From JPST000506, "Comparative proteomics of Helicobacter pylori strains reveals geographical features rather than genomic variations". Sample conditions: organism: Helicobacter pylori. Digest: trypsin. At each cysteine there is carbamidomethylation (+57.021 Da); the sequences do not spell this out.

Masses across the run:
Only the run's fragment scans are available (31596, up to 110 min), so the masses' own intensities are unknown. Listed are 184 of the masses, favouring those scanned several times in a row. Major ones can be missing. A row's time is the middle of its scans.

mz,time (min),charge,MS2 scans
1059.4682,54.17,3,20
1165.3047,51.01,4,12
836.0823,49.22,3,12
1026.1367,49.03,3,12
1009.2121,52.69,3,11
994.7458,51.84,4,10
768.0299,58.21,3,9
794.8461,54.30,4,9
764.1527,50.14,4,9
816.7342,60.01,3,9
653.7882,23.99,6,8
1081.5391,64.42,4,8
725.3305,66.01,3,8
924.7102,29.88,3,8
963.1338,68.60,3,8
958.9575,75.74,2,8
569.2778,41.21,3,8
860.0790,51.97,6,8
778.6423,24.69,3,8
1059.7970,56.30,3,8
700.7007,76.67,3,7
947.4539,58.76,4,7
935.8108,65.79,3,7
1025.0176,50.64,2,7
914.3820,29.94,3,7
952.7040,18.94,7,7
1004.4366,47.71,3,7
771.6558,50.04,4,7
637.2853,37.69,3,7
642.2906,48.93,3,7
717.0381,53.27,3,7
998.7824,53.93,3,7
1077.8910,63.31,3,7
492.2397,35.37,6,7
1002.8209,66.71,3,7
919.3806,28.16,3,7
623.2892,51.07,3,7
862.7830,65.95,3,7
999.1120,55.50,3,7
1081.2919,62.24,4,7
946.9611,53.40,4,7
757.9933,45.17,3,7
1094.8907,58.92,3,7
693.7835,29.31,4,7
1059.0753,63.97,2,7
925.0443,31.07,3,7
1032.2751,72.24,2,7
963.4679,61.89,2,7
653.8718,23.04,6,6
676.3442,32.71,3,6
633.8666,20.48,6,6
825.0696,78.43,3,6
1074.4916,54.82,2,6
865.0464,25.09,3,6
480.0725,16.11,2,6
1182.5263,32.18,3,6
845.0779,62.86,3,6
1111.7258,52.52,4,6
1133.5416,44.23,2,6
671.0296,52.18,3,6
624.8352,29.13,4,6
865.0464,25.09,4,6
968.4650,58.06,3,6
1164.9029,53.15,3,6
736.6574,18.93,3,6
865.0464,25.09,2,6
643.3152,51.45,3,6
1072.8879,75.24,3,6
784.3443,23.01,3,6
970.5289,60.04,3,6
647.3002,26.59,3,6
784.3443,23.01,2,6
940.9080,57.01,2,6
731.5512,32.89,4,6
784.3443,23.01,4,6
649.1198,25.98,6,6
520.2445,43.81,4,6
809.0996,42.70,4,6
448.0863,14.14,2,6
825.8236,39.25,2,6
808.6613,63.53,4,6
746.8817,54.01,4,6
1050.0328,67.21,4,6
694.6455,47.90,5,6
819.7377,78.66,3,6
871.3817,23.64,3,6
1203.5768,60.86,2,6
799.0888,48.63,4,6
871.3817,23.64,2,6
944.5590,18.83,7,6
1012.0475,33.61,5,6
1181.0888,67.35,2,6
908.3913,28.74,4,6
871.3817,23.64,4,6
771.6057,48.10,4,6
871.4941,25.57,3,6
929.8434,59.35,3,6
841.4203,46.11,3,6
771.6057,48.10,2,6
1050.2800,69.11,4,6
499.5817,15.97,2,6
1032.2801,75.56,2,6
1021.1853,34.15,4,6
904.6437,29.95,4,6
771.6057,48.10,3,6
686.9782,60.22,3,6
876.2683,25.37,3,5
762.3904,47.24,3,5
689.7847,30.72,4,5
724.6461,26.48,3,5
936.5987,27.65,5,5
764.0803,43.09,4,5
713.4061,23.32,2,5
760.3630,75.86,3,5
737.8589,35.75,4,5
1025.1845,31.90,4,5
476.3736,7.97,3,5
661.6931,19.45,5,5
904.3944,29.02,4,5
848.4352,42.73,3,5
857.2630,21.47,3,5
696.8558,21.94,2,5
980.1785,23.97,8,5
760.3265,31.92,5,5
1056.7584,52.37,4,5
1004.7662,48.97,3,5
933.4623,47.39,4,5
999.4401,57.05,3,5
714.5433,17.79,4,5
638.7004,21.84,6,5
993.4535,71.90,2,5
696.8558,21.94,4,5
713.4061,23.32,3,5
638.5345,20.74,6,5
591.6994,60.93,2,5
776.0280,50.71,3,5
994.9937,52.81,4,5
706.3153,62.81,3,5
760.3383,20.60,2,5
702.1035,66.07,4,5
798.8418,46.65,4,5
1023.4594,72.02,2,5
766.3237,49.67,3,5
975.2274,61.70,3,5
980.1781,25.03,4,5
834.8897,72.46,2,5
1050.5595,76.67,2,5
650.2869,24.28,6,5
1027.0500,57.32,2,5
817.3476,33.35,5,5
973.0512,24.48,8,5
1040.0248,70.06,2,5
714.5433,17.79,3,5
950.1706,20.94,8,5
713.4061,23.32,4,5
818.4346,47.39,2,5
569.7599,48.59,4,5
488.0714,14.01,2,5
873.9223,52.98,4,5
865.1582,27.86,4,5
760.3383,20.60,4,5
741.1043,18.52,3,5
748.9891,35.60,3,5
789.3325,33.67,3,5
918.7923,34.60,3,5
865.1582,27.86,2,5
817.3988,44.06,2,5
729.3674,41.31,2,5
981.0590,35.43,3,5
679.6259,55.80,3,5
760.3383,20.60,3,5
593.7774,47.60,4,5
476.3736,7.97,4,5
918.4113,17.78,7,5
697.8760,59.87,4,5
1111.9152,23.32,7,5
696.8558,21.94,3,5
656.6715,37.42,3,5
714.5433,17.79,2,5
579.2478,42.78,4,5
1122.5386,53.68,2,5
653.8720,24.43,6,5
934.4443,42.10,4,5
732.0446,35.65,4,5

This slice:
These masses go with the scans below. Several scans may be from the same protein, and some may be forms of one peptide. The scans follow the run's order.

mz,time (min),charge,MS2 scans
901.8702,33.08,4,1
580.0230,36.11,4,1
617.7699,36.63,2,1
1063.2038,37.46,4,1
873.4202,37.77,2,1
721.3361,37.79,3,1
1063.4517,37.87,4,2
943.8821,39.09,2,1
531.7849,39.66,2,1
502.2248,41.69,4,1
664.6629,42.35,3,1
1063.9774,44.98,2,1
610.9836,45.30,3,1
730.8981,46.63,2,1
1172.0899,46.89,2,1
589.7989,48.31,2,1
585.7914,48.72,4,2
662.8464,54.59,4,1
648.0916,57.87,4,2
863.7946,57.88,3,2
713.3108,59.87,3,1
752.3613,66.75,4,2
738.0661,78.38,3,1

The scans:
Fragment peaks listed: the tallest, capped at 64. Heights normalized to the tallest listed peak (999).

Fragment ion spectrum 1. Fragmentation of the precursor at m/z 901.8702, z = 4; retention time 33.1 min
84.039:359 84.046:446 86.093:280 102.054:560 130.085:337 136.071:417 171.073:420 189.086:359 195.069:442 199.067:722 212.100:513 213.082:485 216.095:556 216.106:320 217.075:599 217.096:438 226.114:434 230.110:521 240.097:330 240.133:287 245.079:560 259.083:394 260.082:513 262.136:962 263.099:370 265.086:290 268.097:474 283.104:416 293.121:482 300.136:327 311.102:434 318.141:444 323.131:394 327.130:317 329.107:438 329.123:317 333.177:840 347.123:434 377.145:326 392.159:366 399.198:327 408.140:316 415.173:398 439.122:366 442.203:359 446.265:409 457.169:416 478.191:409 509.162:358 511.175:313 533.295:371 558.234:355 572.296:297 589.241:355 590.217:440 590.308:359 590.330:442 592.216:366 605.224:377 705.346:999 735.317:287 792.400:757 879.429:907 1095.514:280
Fragment matches:
262.136 y2
333.177 y3
446.265 y4
533.295 y5
590.308 y6
705.346 y7
792.400 y8
879.429 y9
1095.514 y11
216.095 b2
478.191 b4
130.085 y1-17
572.296 y6-18
199.067 b2-17
589.241 b5-18
590.217 b5-17
347.123 SSDG internal
377.145 NFD internal
408.140 DEY internal
84.046 immonium E-18
86.093 immonium L/I
102.054 immonium E
Peptide call: TNFDEYESEETQTQM(+15.99)DSGGNETSESSDGSLADK (prob. 0.90)
From: a variant or close relative of Cag pathogenicity island protein 7 (cag7, A0A2Z5VER1)

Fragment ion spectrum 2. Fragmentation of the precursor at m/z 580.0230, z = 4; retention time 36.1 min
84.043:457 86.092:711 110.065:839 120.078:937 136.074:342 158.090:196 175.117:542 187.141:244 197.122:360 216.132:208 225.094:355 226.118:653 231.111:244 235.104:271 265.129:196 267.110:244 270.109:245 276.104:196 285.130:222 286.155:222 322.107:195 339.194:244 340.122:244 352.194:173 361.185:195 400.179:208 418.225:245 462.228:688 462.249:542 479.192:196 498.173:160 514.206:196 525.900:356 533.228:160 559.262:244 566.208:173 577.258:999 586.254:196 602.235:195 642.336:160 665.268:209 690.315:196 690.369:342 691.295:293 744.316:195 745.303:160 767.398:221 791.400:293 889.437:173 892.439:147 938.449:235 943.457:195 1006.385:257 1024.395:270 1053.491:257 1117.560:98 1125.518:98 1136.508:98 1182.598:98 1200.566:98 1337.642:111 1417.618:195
Fragment matches:
175.117 y1
361.185 y3
462.228 y4
577.258 y5
690.315 y6
791.400 y7
938.449 y8
1053.491 y9
1200.566 y10
1337.642 y11
559.262 b10^2+
158.090 y1-17
339.194 a3
84.043 immonium Q-17
Peptide call: (+42.01)-PQVQSSHSSHFDFTIDTADR (prob. 0.99)
From: a variant or close relative of Protein VdlD (vdlD, P0A0Q7)

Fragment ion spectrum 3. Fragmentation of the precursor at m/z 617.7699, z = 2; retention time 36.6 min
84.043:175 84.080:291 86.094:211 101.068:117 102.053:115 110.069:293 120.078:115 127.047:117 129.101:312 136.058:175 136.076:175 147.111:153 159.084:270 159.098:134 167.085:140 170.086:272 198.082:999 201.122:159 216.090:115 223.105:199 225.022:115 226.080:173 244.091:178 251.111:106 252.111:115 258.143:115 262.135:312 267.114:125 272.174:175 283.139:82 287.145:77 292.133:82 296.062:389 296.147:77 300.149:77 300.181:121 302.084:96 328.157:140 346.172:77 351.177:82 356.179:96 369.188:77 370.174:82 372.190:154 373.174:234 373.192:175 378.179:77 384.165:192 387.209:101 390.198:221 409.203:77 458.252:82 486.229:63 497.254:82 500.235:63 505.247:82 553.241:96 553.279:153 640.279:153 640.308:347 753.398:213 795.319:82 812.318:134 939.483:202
Fragment matches:
147.111 y1
262.135 y2
390.198 y3
553.279 y4
640.279 y5
753.398 y6
939.483 y7
225.022 b2
296.062 b3
129.101 y1-18
372.190 y3-18
373.174 y3-17
127.047 b2-98
198.082 b3-98
384.165 b4-98
497.254 b5-98
84.043 immonium Q-17
84.080 immonium K-17
86.094 immonium L/I
101.068 immonium Q
136.076 immonium Y
Peptide call: S(+79.97)GAWLSYQDK (prob. 0.99)
From: Protein RecA (recA, P42445)

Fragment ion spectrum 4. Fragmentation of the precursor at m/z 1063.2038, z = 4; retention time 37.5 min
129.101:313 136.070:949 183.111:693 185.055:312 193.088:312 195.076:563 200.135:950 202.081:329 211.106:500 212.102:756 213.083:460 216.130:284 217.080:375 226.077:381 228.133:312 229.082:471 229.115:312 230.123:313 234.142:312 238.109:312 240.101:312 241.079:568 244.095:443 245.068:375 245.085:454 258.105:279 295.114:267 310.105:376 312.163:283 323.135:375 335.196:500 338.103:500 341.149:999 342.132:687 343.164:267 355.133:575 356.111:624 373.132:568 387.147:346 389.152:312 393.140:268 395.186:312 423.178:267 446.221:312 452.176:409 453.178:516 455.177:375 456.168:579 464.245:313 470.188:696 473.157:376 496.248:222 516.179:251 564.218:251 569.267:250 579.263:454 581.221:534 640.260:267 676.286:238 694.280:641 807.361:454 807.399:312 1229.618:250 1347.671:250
Fragment matches:
234.142 y2
335.196 y3
464.245 y4
579.263 y5
694.280 y6
807.361 y7
228.133 b2
343.164 b3
129.101 y1-18
216.130 y2-18
446.221 y4-18
676.286 y6-18
395.186 y7-18^2+
211.106 b2-17
455.177 b4-17
200.135 a2
323.135 EPN-18 internal
341.149 EPN internal
373.132 NEE internal
387.147 QEE internal
470.188 EPNE internal
Peptide call: NLDEEIQEPNEEDKQENNGYQEET(+79.97)QMDLIDDETSK (prob. 0.30); alternatively NLDEEIQEPNEEDKQENNGY(+79.97)QEETQMDLIDDETSK (prob. 0.30)
From: a variant or close relative of Cag pathogenicity island protein 7 (cag7, A0A2Z5VER1), if the peptide is right

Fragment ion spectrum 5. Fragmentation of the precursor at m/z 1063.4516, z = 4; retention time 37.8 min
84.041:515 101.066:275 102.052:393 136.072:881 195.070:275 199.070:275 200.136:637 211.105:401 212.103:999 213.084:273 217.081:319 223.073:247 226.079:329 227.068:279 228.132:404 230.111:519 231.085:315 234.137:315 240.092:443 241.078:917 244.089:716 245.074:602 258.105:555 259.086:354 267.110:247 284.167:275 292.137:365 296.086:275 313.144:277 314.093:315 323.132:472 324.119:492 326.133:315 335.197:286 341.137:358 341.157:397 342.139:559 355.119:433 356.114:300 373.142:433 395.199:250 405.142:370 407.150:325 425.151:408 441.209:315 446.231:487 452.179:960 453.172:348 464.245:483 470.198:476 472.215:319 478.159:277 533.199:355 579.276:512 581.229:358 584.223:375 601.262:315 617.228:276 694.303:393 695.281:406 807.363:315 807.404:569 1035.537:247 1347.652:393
Fragment matches:
335.197 y3
464.245 y4
579.276 y5
694.303 y6
807.363 y7
1035.537 y9
228.132 b2
472.215 b4
601.262 b5
446.231 y4-18
395.199 y7-18^2+
1347.652 y12-64
211.105 b2-17
326.133 b3-17
584.223 b5-17
200.136 a2
373.142 NEE internal
Peptide call: NLDEETQELNEEDDQENNEYQEETQM(+15.99)DLIDDETSK selected as M+2 (prob. 0.45); alternatively NLDEETQELN(+0.98)EEDDQENNEYQEETQM(+15.99)DLIDDETSK selected as M+1 (prob. 0.10); alternatively NLDEETQELNEEDDQENN(+0.98)EYQEETQM(+15.99)DLIDDETSK selected as M+1 (prob. 0.10); alternatively NLDEETQELNEEDDQEN(+0.98)NEYQEETQM(+15.99)DLIDDETSK selected as M+1 (prob. 0.10)
From: a variant or close relative of Cag pathogenicity island protein 7 (cag7, A0A2Z5VER1), if the peptide is right

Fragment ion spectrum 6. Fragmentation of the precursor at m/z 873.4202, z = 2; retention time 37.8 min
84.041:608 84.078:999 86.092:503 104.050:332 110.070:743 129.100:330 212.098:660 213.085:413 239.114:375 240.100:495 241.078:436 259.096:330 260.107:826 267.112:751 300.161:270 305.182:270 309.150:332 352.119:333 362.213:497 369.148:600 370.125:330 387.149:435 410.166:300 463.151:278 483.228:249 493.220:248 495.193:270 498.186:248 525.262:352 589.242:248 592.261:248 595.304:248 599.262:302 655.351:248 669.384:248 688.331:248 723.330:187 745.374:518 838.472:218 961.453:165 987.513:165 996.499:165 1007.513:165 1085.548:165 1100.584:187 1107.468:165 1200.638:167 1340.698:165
Fragment matches:
305.182 y3
362.213 y4
525.262 y5
688.331 y6
745.374 y7
987.513 y9
1100.584 y10
260.107 b2
1340.698 y12-18
104.050 immonium M
Peptide call: MQQEEIIEGYYGASK (prob. 0.99)
From: Fumarate reductase cytochrome b subunit (frdC, O06912)

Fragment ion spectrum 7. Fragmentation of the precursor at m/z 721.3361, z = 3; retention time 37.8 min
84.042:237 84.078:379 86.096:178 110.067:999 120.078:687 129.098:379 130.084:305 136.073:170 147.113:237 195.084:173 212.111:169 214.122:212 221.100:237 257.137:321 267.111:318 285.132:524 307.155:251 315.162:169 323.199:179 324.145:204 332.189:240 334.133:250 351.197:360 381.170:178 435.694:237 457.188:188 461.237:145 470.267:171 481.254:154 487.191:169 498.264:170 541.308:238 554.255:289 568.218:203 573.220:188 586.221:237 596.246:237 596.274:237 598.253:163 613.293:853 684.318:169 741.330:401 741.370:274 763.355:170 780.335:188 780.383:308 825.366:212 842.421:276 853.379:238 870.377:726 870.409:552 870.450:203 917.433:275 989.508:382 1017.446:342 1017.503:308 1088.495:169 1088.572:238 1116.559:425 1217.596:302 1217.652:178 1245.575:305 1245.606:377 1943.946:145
Fragment matches:
147.113 y1
332.189 y3
461.237 y4
780.335 y7
917.433 y8
214.122 b2
351.197 b3
498.264 b4
613.293 b5
307.155 b5^2+
684.318 b6
741.330 b7
870.377 b8
435.694 b8^2+
1017.446 b9
1116.559 b10
1245.575 b11
130.084 y1-17
315.162 y3-17
763.355 y7-17
596.246 b5-17
853.379 b8-17
323.199 a3
470.267 a4
195.084 GH internal
257.137 HF-28 internal
267.111 EH internal
285.132 HF internal
457.188 GHFD internal
84.042 immonium E-18
84.078 immonium K-17
120.078 immonium F
Peptide call: RGHFDAGEFVEHFGDENAK (prob. 0.99)
From: Ni/Fe hydrogenase (BIZ48_03020, A0A1Q9J9Y9)

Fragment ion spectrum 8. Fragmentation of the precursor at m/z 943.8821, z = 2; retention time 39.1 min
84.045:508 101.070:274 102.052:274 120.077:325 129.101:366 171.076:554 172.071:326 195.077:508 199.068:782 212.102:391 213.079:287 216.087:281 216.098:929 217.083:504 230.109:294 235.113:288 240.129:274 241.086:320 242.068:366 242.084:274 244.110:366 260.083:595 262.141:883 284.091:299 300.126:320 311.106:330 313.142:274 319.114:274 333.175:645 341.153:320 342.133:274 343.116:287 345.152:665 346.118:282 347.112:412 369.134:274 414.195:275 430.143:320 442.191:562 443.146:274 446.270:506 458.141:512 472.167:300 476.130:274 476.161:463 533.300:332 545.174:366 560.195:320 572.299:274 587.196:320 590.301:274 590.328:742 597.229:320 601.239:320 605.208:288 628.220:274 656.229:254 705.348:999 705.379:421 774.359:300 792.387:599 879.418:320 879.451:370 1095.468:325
Compared with scan 1, this peptide measures about 1717.70 Da lighter. Recurring here: that scan's y2, y3, y4, y5, y7, y8 and y9.
Fragment matches:
262.141 y2
333.175 y3
446.270 y4
533.300 y5
590.328 y6
705.348 y7
792.387 y8
879.418 y9
1095.468 y11
129.101 y1-18
572.299 y6-18
774.359 y8-18
430.143 b5-18
545.174 b6-17
84.045 immonium E-18
Peptide call: MDSGGNETSESSDGSLADK (prob. 0.99)
From: a variant or close relative of Cag pathogenicity island protein 7 (cag7, A0A2Z5VER1)

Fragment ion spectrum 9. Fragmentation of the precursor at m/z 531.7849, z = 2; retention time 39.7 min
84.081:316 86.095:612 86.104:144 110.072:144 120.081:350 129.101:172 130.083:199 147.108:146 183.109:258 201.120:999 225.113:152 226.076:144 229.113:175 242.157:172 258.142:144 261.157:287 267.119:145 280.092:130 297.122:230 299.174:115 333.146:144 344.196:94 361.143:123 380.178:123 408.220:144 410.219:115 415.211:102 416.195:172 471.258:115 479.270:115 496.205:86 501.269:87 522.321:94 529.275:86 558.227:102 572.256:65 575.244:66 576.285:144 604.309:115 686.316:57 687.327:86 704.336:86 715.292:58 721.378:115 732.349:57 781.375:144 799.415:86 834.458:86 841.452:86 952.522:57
Fragment matches:
147.108 y1
261.157 y2
408.220 y3
479.270 y4
721.378 y6
834.458 y7
229.113 b2
129.101 y1-18
130.083 y1-17
576.285 y5-17
704.336 y6-17
201.120 a2
84.081 immonium K-17
86.095 immonium L/I
120.081 immonium F
Peptide call: DLLQNAFNK (prob. 0.99)
From: Pyridoxal phosphate-dependent aminotransferase family protein (HGK51_02940, A0ABD7CBT9)

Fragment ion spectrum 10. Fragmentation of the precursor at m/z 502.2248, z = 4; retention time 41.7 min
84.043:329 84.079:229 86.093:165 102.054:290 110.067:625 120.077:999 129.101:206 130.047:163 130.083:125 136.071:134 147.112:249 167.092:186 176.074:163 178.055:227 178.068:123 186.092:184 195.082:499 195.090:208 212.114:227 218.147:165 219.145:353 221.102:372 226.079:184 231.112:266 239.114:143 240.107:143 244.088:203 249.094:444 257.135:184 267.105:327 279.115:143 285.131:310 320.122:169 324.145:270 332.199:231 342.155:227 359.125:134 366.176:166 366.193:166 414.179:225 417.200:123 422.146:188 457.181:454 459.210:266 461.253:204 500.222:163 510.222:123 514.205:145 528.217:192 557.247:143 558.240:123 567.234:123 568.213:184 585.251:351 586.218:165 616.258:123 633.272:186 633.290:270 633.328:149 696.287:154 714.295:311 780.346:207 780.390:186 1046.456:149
Relative to scan 7, this peptide measures about 156.12 Da lighter. The peaks in common include that scan's y1 and y7. Moved by the same mass: that scan's b4 to 342.155 (b3 here), b5 to 457.181 (b4 here).
Fragment matches:
147.112 y1
218.147 y2
332.199 y3
461.253 y4
231.112 y4^2+
633.290 y6
780.346 y7
459.210 y8^2+
1046.456 y9
195.090 b2
342.155 b3
457.181 b4
528.217 b5
585.251 b6
714.295 b7
129.101 y1-18
130.083 y1-17
558.240 y5-18
616.258 y6-17
324.145 b3-18
510.222 b5-18
567.234 b6-18
696.287 b7-18
167.092 a2
500.222 a5
557.247 a6
320.122 FGD internal
359.125 DEN internal
366.176 VEH internal
414.179 EHF internal
84.043 immonium E-18
84.079 immonium K-17
102.054 immonium E
Peptide call: GHFDAGEFVEHFGDENAK (prob. 0.99)
From: Ni/Fe hydrogenase (BIZ48_03020, A0A1Q9J9Y9)

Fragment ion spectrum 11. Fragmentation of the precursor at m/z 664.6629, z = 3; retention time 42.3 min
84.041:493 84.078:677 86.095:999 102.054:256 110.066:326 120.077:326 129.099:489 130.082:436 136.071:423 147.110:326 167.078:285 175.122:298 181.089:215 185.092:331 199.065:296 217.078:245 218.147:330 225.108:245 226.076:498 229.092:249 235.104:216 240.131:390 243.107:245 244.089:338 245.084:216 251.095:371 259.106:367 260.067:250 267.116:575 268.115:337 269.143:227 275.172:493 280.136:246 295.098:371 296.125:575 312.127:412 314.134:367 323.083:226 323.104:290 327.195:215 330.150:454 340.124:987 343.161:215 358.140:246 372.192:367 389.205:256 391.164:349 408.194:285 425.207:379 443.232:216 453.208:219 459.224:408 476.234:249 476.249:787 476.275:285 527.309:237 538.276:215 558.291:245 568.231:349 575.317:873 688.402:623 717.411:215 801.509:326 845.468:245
Fragment matches:
147.110 y1
218.147 y2
275.172 y3
389.205 y4
476.249 y5
575.317 y6
688.402 y7
801.509 y8
244.089 b2
358.140 b3
130.082 y1-17
372.192 y4-17
459.224 y5-17
558.291 y6-17
226.076 b2-18
340.124 b3-18
453.208 b4-18
568.231 b5-18
102.054 a1
330.150 a3
185.092 PS internal
217.078 SE internal
229.092 NN internal
243.107 NGA internal
259.106 SNG internal
296.125 EPS-18 internal
314.134 EPS internal
343.161 NLD internal
84.078 immonium K-17
86.095 immonium L/I
Peptide call: ENNLDYEPSEILVSNGAK (prob. 0.99)
From: Aminotransferase (RGC53_05650, A0AAW8XHL7)

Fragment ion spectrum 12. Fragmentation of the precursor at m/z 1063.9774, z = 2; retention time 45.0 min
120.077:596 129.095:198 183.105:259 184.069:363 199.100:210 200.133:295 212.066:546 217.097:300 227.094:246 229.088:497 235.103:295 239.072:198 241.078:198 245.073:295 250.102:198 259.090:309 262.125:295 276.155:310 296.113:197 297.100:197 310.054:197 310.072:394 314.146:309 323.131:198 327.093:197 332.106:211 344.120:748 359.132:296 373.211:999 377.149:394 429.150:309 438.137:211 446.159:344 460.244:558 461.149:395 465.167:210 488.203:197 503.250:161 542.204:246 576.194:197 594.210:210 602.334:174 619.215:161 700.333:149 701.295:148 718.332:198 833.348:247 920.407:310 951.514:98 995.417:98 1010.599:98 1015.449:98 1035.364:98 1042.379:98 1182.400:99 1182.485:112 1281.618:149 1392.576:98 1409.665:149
Fragment matches:
276.155 y2
373.211 y3
460.244 y4
833.348 y7
920.407 y8
1182.485 y10
229.088 b2
344.120 b3
718.332 b6
212.066 b2-17
327.093 b3-17
700.333 b6-18
701.295 b6-17
1392.576 b12-17
332.106 SDE internal
377.149 NDF internal
461.149 SDEE internal
465.167 FDSD internal
Peptide call: NNDFNIQVFDSDEESPEK (prob. 0.99)
From: IS701 family transposase (RGC53_02595, A0AAW8XCX4)

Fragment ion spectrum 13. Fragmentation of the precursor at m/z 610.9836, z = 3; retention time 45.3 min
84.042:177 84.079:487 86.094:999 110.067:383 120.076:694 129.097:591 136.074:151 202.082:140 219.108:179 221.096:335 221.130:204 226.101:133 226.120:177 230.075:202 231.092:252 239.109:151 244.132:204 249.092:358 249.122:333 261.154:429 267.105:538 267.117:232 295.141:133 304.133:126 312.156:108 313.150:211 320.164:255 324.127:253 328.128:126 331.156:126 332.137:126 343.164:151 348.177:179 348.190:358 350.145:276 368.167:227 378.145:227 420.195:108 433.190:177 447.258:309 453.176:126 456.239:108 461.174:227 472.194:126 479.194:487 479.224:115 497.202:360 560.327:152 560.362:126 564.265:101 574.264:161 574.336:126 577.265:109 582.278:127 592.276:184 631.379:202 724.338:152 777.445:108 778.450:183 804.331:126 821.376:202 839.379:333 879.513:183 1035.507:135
Fragment matches:
261.154 y2
348.190 y3
447.258 y4
560.327 y5
631.379 y6
778.450 y7
879.513 y8
267.105 b2
368.167 b3
497.202 b4
724.338 b6
839.379 b7
420.195 b7^2+
244.132 y2-17
331.156 y3-17
249.092 b2-18
350.145 b3-18
479.194 b4-18
592.276 b5-18
821.376 b7-18
1035.507 b9-18
239.109 a2
202.082 SN internal
221.130 TF-28 internal
230.075 ND internal
249.122 TF internal
320.164 TFA internal
343.164 IND internal
84.042 immonium E-18
84.079 immonium K-17
86.094 immonium L/I
Peptide call: EHTEINDLTFAIVSNK (prob. 0.99)
From: a variant or close relative of Insulinase family protein (HG562_03620, A0AAE7TSN3)

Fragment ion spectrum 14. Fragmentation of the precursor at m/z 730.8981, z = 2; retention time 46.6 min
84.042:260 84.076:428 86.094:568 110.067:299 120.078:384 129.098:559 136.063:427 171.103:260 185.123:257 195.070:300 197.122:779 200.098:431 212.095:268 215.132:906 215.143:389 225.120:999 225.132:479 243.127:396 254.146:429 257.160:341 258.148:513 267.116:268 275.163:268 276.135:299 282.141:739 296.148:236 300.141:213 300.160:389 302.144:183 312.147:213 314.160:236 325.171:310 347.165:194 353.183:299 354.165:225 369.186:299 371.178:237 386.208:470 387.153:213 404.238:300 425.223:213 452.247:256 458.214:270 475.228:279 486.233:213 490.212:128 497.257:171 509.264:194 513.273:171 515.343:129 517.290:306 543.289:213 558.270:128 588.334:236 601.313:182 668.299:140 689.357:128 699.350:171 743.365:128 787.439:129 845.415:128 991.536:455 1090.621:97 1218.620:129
Fragment matches:
275.163 y2
517.290 y4
588.334 y5
787.439 y7
991.536 y9
1090.621 y10
1218.620 y12
243.127 b2
300.160 b3
371.178 b4
129.098 y1-18
257.160 y2-18
258.148 y2-17
386.208 y3-18
699.350 y6-17
601.313 y12-17^2+
225.120 b2-18
282.141 b3-18
353.183 b4-18
452.247 b5-18
509.264 b6-18
215.143 a2
276.135 GFA internal
347.165 FAQ internal
84.042 immonium E-18
86.094 immonium L/I
120.078 immonium F
Peptide call: ELGAVGFAQALEQK (prob. 0.99)
From: Insulinase family protein (HG562_03620, A0AAE7TSN3)

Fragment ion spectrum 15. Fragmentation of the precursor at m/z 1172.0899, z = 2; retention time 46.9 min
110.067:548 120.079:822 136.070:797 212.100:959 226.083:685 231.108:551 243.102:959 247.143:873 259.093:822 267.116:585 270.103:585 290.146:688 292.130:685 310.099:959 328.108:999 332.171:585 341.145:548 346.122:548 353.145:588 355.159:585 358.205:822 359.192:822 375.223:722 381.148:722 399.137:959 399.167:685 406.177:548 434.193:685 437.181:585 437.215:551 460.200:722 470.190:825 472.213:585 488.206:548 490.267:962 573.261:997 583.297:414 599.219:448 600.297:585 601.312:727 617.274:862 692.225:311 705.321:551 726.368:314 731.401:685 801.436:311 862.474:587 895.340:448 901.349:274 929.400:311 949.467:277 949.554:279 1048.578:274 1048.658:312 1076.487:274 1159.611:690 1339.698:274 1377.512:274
Fragment matches:
490.267 y4
731.401 y6
862.474 y7
949.467 y8
1048.578 y9
1339.698 y11
259.093 b2
346.122 b3
488.206 b5
358.205 y3-18
359.192 y3-17
600.297 y5-18
601.312 y5-17
1159.611 y10-17
328.108 b3-18
399.137 b4-18
470.190 b5-18
617.274 b6-18
231.108 a2
332.171 SMI internal
406.177 NYQ internal
472.213 QNQT internal
120.079 immonium F
Peptide call: EESAAFVGVNYQVSMIQNQTK (prob. 0.90)
From: Outer membrane protein (F7218_03110, A0A7K1NZJ8)

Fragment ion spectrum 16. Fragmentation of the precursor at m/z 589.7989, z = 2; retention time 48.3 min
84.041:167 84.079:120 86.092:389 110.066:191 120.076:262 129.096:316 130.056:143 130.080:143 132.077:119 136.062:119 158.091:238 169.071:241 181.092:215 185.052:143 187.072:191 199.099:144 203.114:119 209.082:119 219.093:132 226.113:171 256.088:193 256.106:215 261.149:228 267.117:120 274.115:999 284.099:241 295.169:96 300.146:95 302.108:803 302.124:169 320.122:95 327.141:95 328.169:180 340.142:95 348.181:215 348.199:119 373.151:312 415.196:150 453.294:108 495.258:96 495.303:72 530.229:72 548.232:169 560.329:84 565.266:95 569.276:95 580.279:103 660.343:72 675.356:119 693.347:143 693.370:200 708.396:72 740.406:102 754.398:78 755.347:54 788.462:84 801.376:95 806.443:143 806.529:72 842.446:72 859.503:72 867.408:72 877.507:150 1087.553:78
Fragment matches:
261.149 y2
348.181 y3
495.258 y4
693.347 y6
806.443 y7
877.507 y8
302.108 b2
373.151 b3
675.356 y6-18
284.099 b2-18
565.266 b5-18
274.115 a2
84.079 immonium K-17
Peptide call: DWALPTFSNK (prob. 0.99)
From: L-glutamate gamma-semialdehyde dehydrogenase (F7218_02085, A0A7K1NZN3)

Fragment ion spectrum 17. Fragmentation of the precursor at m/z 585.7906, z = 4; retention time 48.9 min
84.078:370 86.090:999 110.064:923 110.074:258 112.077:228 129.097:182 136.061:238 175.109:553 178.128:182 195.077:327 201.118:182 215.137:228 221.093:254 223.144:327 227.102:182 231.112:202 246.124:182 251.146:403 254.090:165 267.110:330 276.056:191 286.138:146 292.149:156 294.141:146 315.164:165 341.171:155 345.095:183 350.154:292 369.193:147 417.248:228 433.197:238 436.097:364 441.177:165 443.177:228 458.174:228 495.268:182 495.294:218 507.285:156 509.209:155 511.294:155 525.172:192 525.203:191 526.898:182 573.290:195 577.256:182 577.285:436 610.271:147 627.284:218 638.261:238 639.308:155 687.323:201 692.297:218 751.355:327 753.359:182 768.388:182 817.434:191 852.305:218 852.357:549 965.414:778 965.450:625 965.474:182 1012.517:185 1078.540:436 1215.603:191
Fragment matches:
417.248 y3
577.285 y4
692.297 y5
852.357 y6
965.414 y7
1078.540 y8
1215.603 y9
768.388 b6
1012.517 b8
638.261 b5-17
751.355 b6-17
110.074 immonium H
Peptide call: IQEM(+15.99)HILMIHILCDCIER (prob. 0.50); alternatively IQEMHILM(+15.99)IHILCDCIER (prob. 0.45)
From: Phosphoheptose isomerase (gmhA, A0AAE7TS45)

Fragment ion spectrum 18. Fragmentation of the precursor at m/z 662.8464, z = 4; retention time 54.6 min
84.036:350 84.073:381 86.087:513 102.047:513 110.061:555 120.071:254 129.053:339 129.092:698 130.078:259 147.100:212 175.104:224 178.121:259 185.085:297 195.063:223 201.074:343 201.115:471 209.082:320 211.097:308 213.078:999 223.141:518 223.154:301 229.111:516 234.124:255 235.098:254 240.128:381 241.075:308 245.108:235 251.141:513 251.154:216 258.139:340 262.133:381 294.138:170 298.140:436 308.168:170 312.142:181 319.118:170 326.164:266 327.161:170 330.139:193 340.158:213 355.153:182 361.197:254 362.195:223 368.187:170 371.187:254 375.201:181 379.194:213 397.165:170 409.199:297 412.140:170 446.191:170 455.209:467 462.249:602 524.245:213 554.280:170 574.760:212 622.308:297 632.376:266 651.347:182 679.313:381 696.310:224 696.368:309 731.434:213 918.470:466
Fragment matches:
262.133 y2
462.249 y4
632.376 y6
731.434 y7
251.154 b2
379.194 b3
622.308 b5
679.313 b6
340.158 b6^2+
574.760 b10^2+
245.108 y2-17
308.168 y6-17^2+
361.197 b3-18
362.195 b3-17
918.470 b8-18
223.154 a2
240.128 GLS-18 internal
258.139 GLS internal
326.164 PDL internal
371.187 IQE internal
455.209 EPDL internal
554.280 PDLEV internal
Peptide call: HIQENGKEPDLEVVAEEVGLSLDK (prob. 0.90)
From: a variant or close relative of RNA polymerase sigma factor RpoD (rpoD, Q9ZMY3)

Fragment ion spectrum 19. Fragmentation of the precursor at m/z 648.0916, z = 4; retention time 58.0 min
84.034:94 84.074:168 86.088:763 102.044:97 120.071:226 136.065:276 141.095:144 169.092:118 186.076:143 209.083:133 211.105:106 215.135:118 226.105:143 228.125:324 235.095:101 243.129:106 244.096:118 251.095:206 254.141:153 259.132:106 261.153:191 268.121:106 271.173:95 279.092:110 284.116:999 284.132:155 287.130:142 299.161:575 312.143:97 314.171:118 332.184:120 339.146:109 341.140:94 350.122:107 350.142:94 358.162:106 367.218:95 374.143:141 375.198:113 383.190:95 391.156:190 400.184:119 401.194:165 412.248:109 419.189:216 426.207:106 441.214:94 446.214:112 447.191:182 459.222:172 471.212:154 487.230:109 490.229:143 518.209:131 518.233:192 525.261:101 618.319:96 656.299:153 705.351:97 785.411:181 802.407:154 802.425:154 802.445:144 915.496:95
Fragment matches:
261.153 y2
332.184 y3
259.132 y5^2+
618.319 y6
705.351 y7
228.125 b2
299.161 b3
412.248 b4
802.407 b7
915.496 b8
211.105 b2-17
785.411 b7-17
271.173 a3
Peptide call: LNAIFNEIPADYAIELPSTNAANK (prob. 0.90)
From: a variant or close relative of Protein disulfide-isomerase DsbK (dsbK, A0A7K1NYD7)

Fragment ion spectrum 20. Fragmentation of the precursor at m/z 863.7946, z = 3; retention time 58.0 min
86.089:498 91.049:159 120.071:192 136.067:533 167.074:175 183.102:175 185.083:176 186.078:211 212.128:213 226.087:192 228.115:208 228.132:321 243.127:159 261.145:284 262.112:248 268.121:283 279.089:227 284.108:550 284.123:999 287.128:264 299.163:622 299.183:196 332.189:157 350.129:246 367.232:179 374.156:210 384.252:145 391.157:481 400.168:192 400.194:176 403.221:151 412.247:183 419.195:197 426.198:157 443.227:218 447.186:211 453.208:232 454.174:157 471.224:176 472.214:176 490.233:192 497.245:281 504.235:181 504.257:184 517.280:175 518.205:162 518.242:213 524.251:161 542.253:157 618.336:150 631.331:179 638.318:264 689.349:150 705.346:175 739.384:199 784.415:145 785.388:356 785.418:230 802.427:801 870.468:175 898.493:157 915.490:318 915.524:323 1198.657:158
Same neutral mass as scan 19, at another charge and at about the same time. The peaks in common include that scan's b2, b3, b4, b8, y2, y3 and y7.
Fragment matches:
261.145 y2
332.189 y3
403.221 y4
517.280 y5
618.336 y6
705.346 y7
228.132 b2
299.163 b3
412.247 b4
802.427 b7
915.490 b8
1198.657 b11
784.415 b7-18
785.388 b7-17
898.493 b8-17
384.252 a4
284.123 PAD internal
287.128 TNA internal
350.129 ADY internal
391.157 FNE internal
447.186 PADY internal
504.235 IFNE internal
542.253 PSTNAA internal
Peptide call: LNAIFNEIPADYAIELPSTNAANK (prob. 0.90)
From: a variant or close relative of Protein disulfide-isomerase DsbK (dsbK, A0A7K1NYD7)

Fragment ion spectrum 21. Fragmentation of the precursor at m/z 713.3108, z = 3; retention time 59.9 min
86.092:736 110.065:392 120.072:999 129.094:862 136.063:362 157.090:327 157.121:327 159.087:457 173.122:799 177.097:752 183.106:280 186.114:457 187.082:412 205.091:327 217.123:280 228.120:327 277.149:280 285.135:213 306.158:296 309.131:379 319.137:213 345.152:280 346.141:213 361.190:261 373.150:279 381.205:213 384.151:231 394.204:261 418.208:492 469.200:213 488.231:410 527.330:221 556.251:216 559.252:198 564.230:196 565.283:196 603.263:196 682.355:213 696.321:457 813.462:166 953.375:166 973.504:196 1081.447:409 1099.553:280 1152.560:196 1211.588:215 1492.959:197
Fragment matches: -
Peptide call: no peptide assigned

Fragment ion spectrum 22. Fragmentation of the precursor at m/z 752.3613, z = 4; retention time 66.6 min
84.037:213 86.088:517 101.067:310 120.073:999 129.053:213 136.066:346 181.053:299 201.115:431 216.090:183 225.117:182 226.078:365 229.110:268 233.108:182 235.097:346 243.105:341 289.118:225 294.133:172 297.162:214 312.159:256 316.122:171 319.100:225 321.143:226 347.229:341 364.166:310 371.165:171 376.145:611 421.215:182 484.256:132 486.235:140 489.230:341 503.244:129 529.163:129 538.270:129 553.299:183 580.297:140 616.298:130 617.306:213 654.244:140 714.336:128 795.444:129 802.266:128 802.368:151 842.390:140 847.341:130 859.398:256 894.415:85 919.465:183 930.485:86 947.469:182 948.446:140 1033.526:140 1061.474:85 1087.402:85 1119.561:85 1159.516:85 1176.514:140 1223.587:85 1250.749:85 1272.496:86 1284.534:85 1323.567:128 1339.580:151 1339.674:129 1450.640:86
Fragment matches:
347.229 y3
947.469 y8
1061.474 y9
1176.514 y10
1339.580 y11
229.110 b2
376.145 b3
489.230 b4
617.306 b5
859.398 b7
1119.561 b9
1159.516 y10-17
1450.640 y12-17
312.159 b3-64
553.299 b5-64
714.336 b6-17
842.390 b7-17
371.165 QNQ internal
421.215 SFVS internal
484.256 LQNQ internal
Peptide call: DLM(+15.99)LQNQIFSFVSQYDNNNQDESLK (prob. 0.90)
From: IS701 family transposase (RGC53_02595, A0AAW8XCX4)

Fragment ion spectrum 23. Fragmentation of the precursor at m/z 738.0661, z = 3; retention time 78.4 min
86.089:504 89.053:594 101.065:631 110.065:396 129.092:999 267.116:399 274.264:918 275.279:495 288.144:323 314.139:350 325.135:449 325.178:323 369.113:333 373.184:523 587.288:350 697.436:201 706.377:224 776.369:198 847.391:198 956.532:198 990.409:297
Fragment matches: -
Peptide call: unassigned

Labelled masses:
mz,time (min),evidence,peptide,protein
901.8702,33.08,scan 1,TNFDEYESEETQTQM(+15.99)DSGGNETSESSDGSLADK,a variant or close relative of cag7
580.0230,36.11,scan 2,(+42.01)-PQVQSSHSSHFDFTIDTADR,a variant or close relative of vdlD
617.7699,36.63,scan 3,S(+79.97)GAWLSYQDK,recA
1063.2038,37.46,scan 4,NLDEEIQEPNEEDKQENNGYQEET(+79.97)QMDLIDDETSK (only a guess),"a variant or close relative of cag7, if the peptide is right"
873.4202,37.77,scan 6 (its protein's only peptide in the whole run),MQQEEIIEGYYGASK,frdC (rests on one peptide)
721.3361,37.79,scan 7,RGHFDAGEFVEHFGDENAK,Ni/Fe hydrogenase (A0A1Q9J9Y9)
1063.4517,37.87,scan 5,NLDEETQELNEEDDQENNEYQEETQM(+15.99)DLIDDETSK selected as M+2 (only a guess),"a variant or close relative of cag7, if the peptide is right"
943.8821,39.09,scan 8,MDSGGNETSESSDGSLADK,a variant or close relative of cag7
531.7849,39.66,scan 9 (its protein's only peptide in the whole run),DLLQNAFNK,Pyridoxal phosphate-dependent aminotransferase family protein (A0ABD7CBT9) (rests on one peptide)
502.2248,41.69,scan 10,GHFDAGEFVEHFGDENAK,Ni/Fe hydrogenase (A0A1Q9J9Y9)
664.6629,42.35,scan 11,ENNLDYEPSEILVSNGAK,Aminotransferase (A0AAW8XHL7)
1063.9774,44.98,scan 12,NNDFNIQVFDSDEESPEK,IS701 family transposase (A0AAW8XCX4)
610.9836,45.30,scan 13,EHTEINDLTFAIVSNK,a variant or close relative of Insulinase family protein (A0AAE7TSN3)
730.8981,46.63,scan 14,ELGAVGFAQALEQK,Insulinase family protein (A0AAE7TSN3)
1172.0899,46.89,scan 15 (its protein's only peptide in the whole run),EESAAFVGVNYQVSMIQNQTK,Outer membrane protein (A0A7K1NZJ8) (rests on one peptide)
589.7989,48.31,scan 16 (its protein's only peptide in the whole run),DWALPTFSNK,L-glutamate gamma-semialdehyde dehydrogenase (A0A7K1NZN3) (rests on one peptide)
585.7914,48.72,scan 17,IQEM(+15.99)HILMIHILCDCIER (site uncertain),gmhA
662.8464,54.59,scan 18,HIQENGKEPDLEVVAEEVGLSLDK,a variant or close relative of rpoD
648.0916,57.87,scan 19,LNAIFNEIPADYAIELPSTNAANK,a variant or close relative of dsbK
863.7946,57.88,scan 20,LNAIFNEIPADYAIELPSTNAANK,a variant or close relative of dsbK
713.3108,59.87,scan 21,unknown,-
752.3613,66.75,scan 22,DLM(+15.99)LQNQIFSFVSQYDNNNQDESLK,IS701 family transposase (A0AAW8XCX4)
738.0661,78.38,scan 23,unknown,-

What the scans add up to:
- Scans 1 and 8: 2 peptides of Cag pathogenicity island protein 7 (cag7, A0A2Z5VER1) or of its close relatives. Scans 4 and 5 may belong here too.
- Scans 7 and 10: 2 peptides of Ni/Fe hydrogenase (BIZ48_03020, A0A1Q9J9Y9). These scans cover residues 262-280 of its 384 residues.
- Scans 12 and 22: 2 peptides of IS701 family transposase (RGC53_02595, A0AAW8XCX4). These scans cover residues 55-79 and 138-155 of its 429 residues.
- Scans 13 and 14: 2 peptides of Insulinase family protein (HG562_03620, A0AAE7TSN3) or of its close relatives.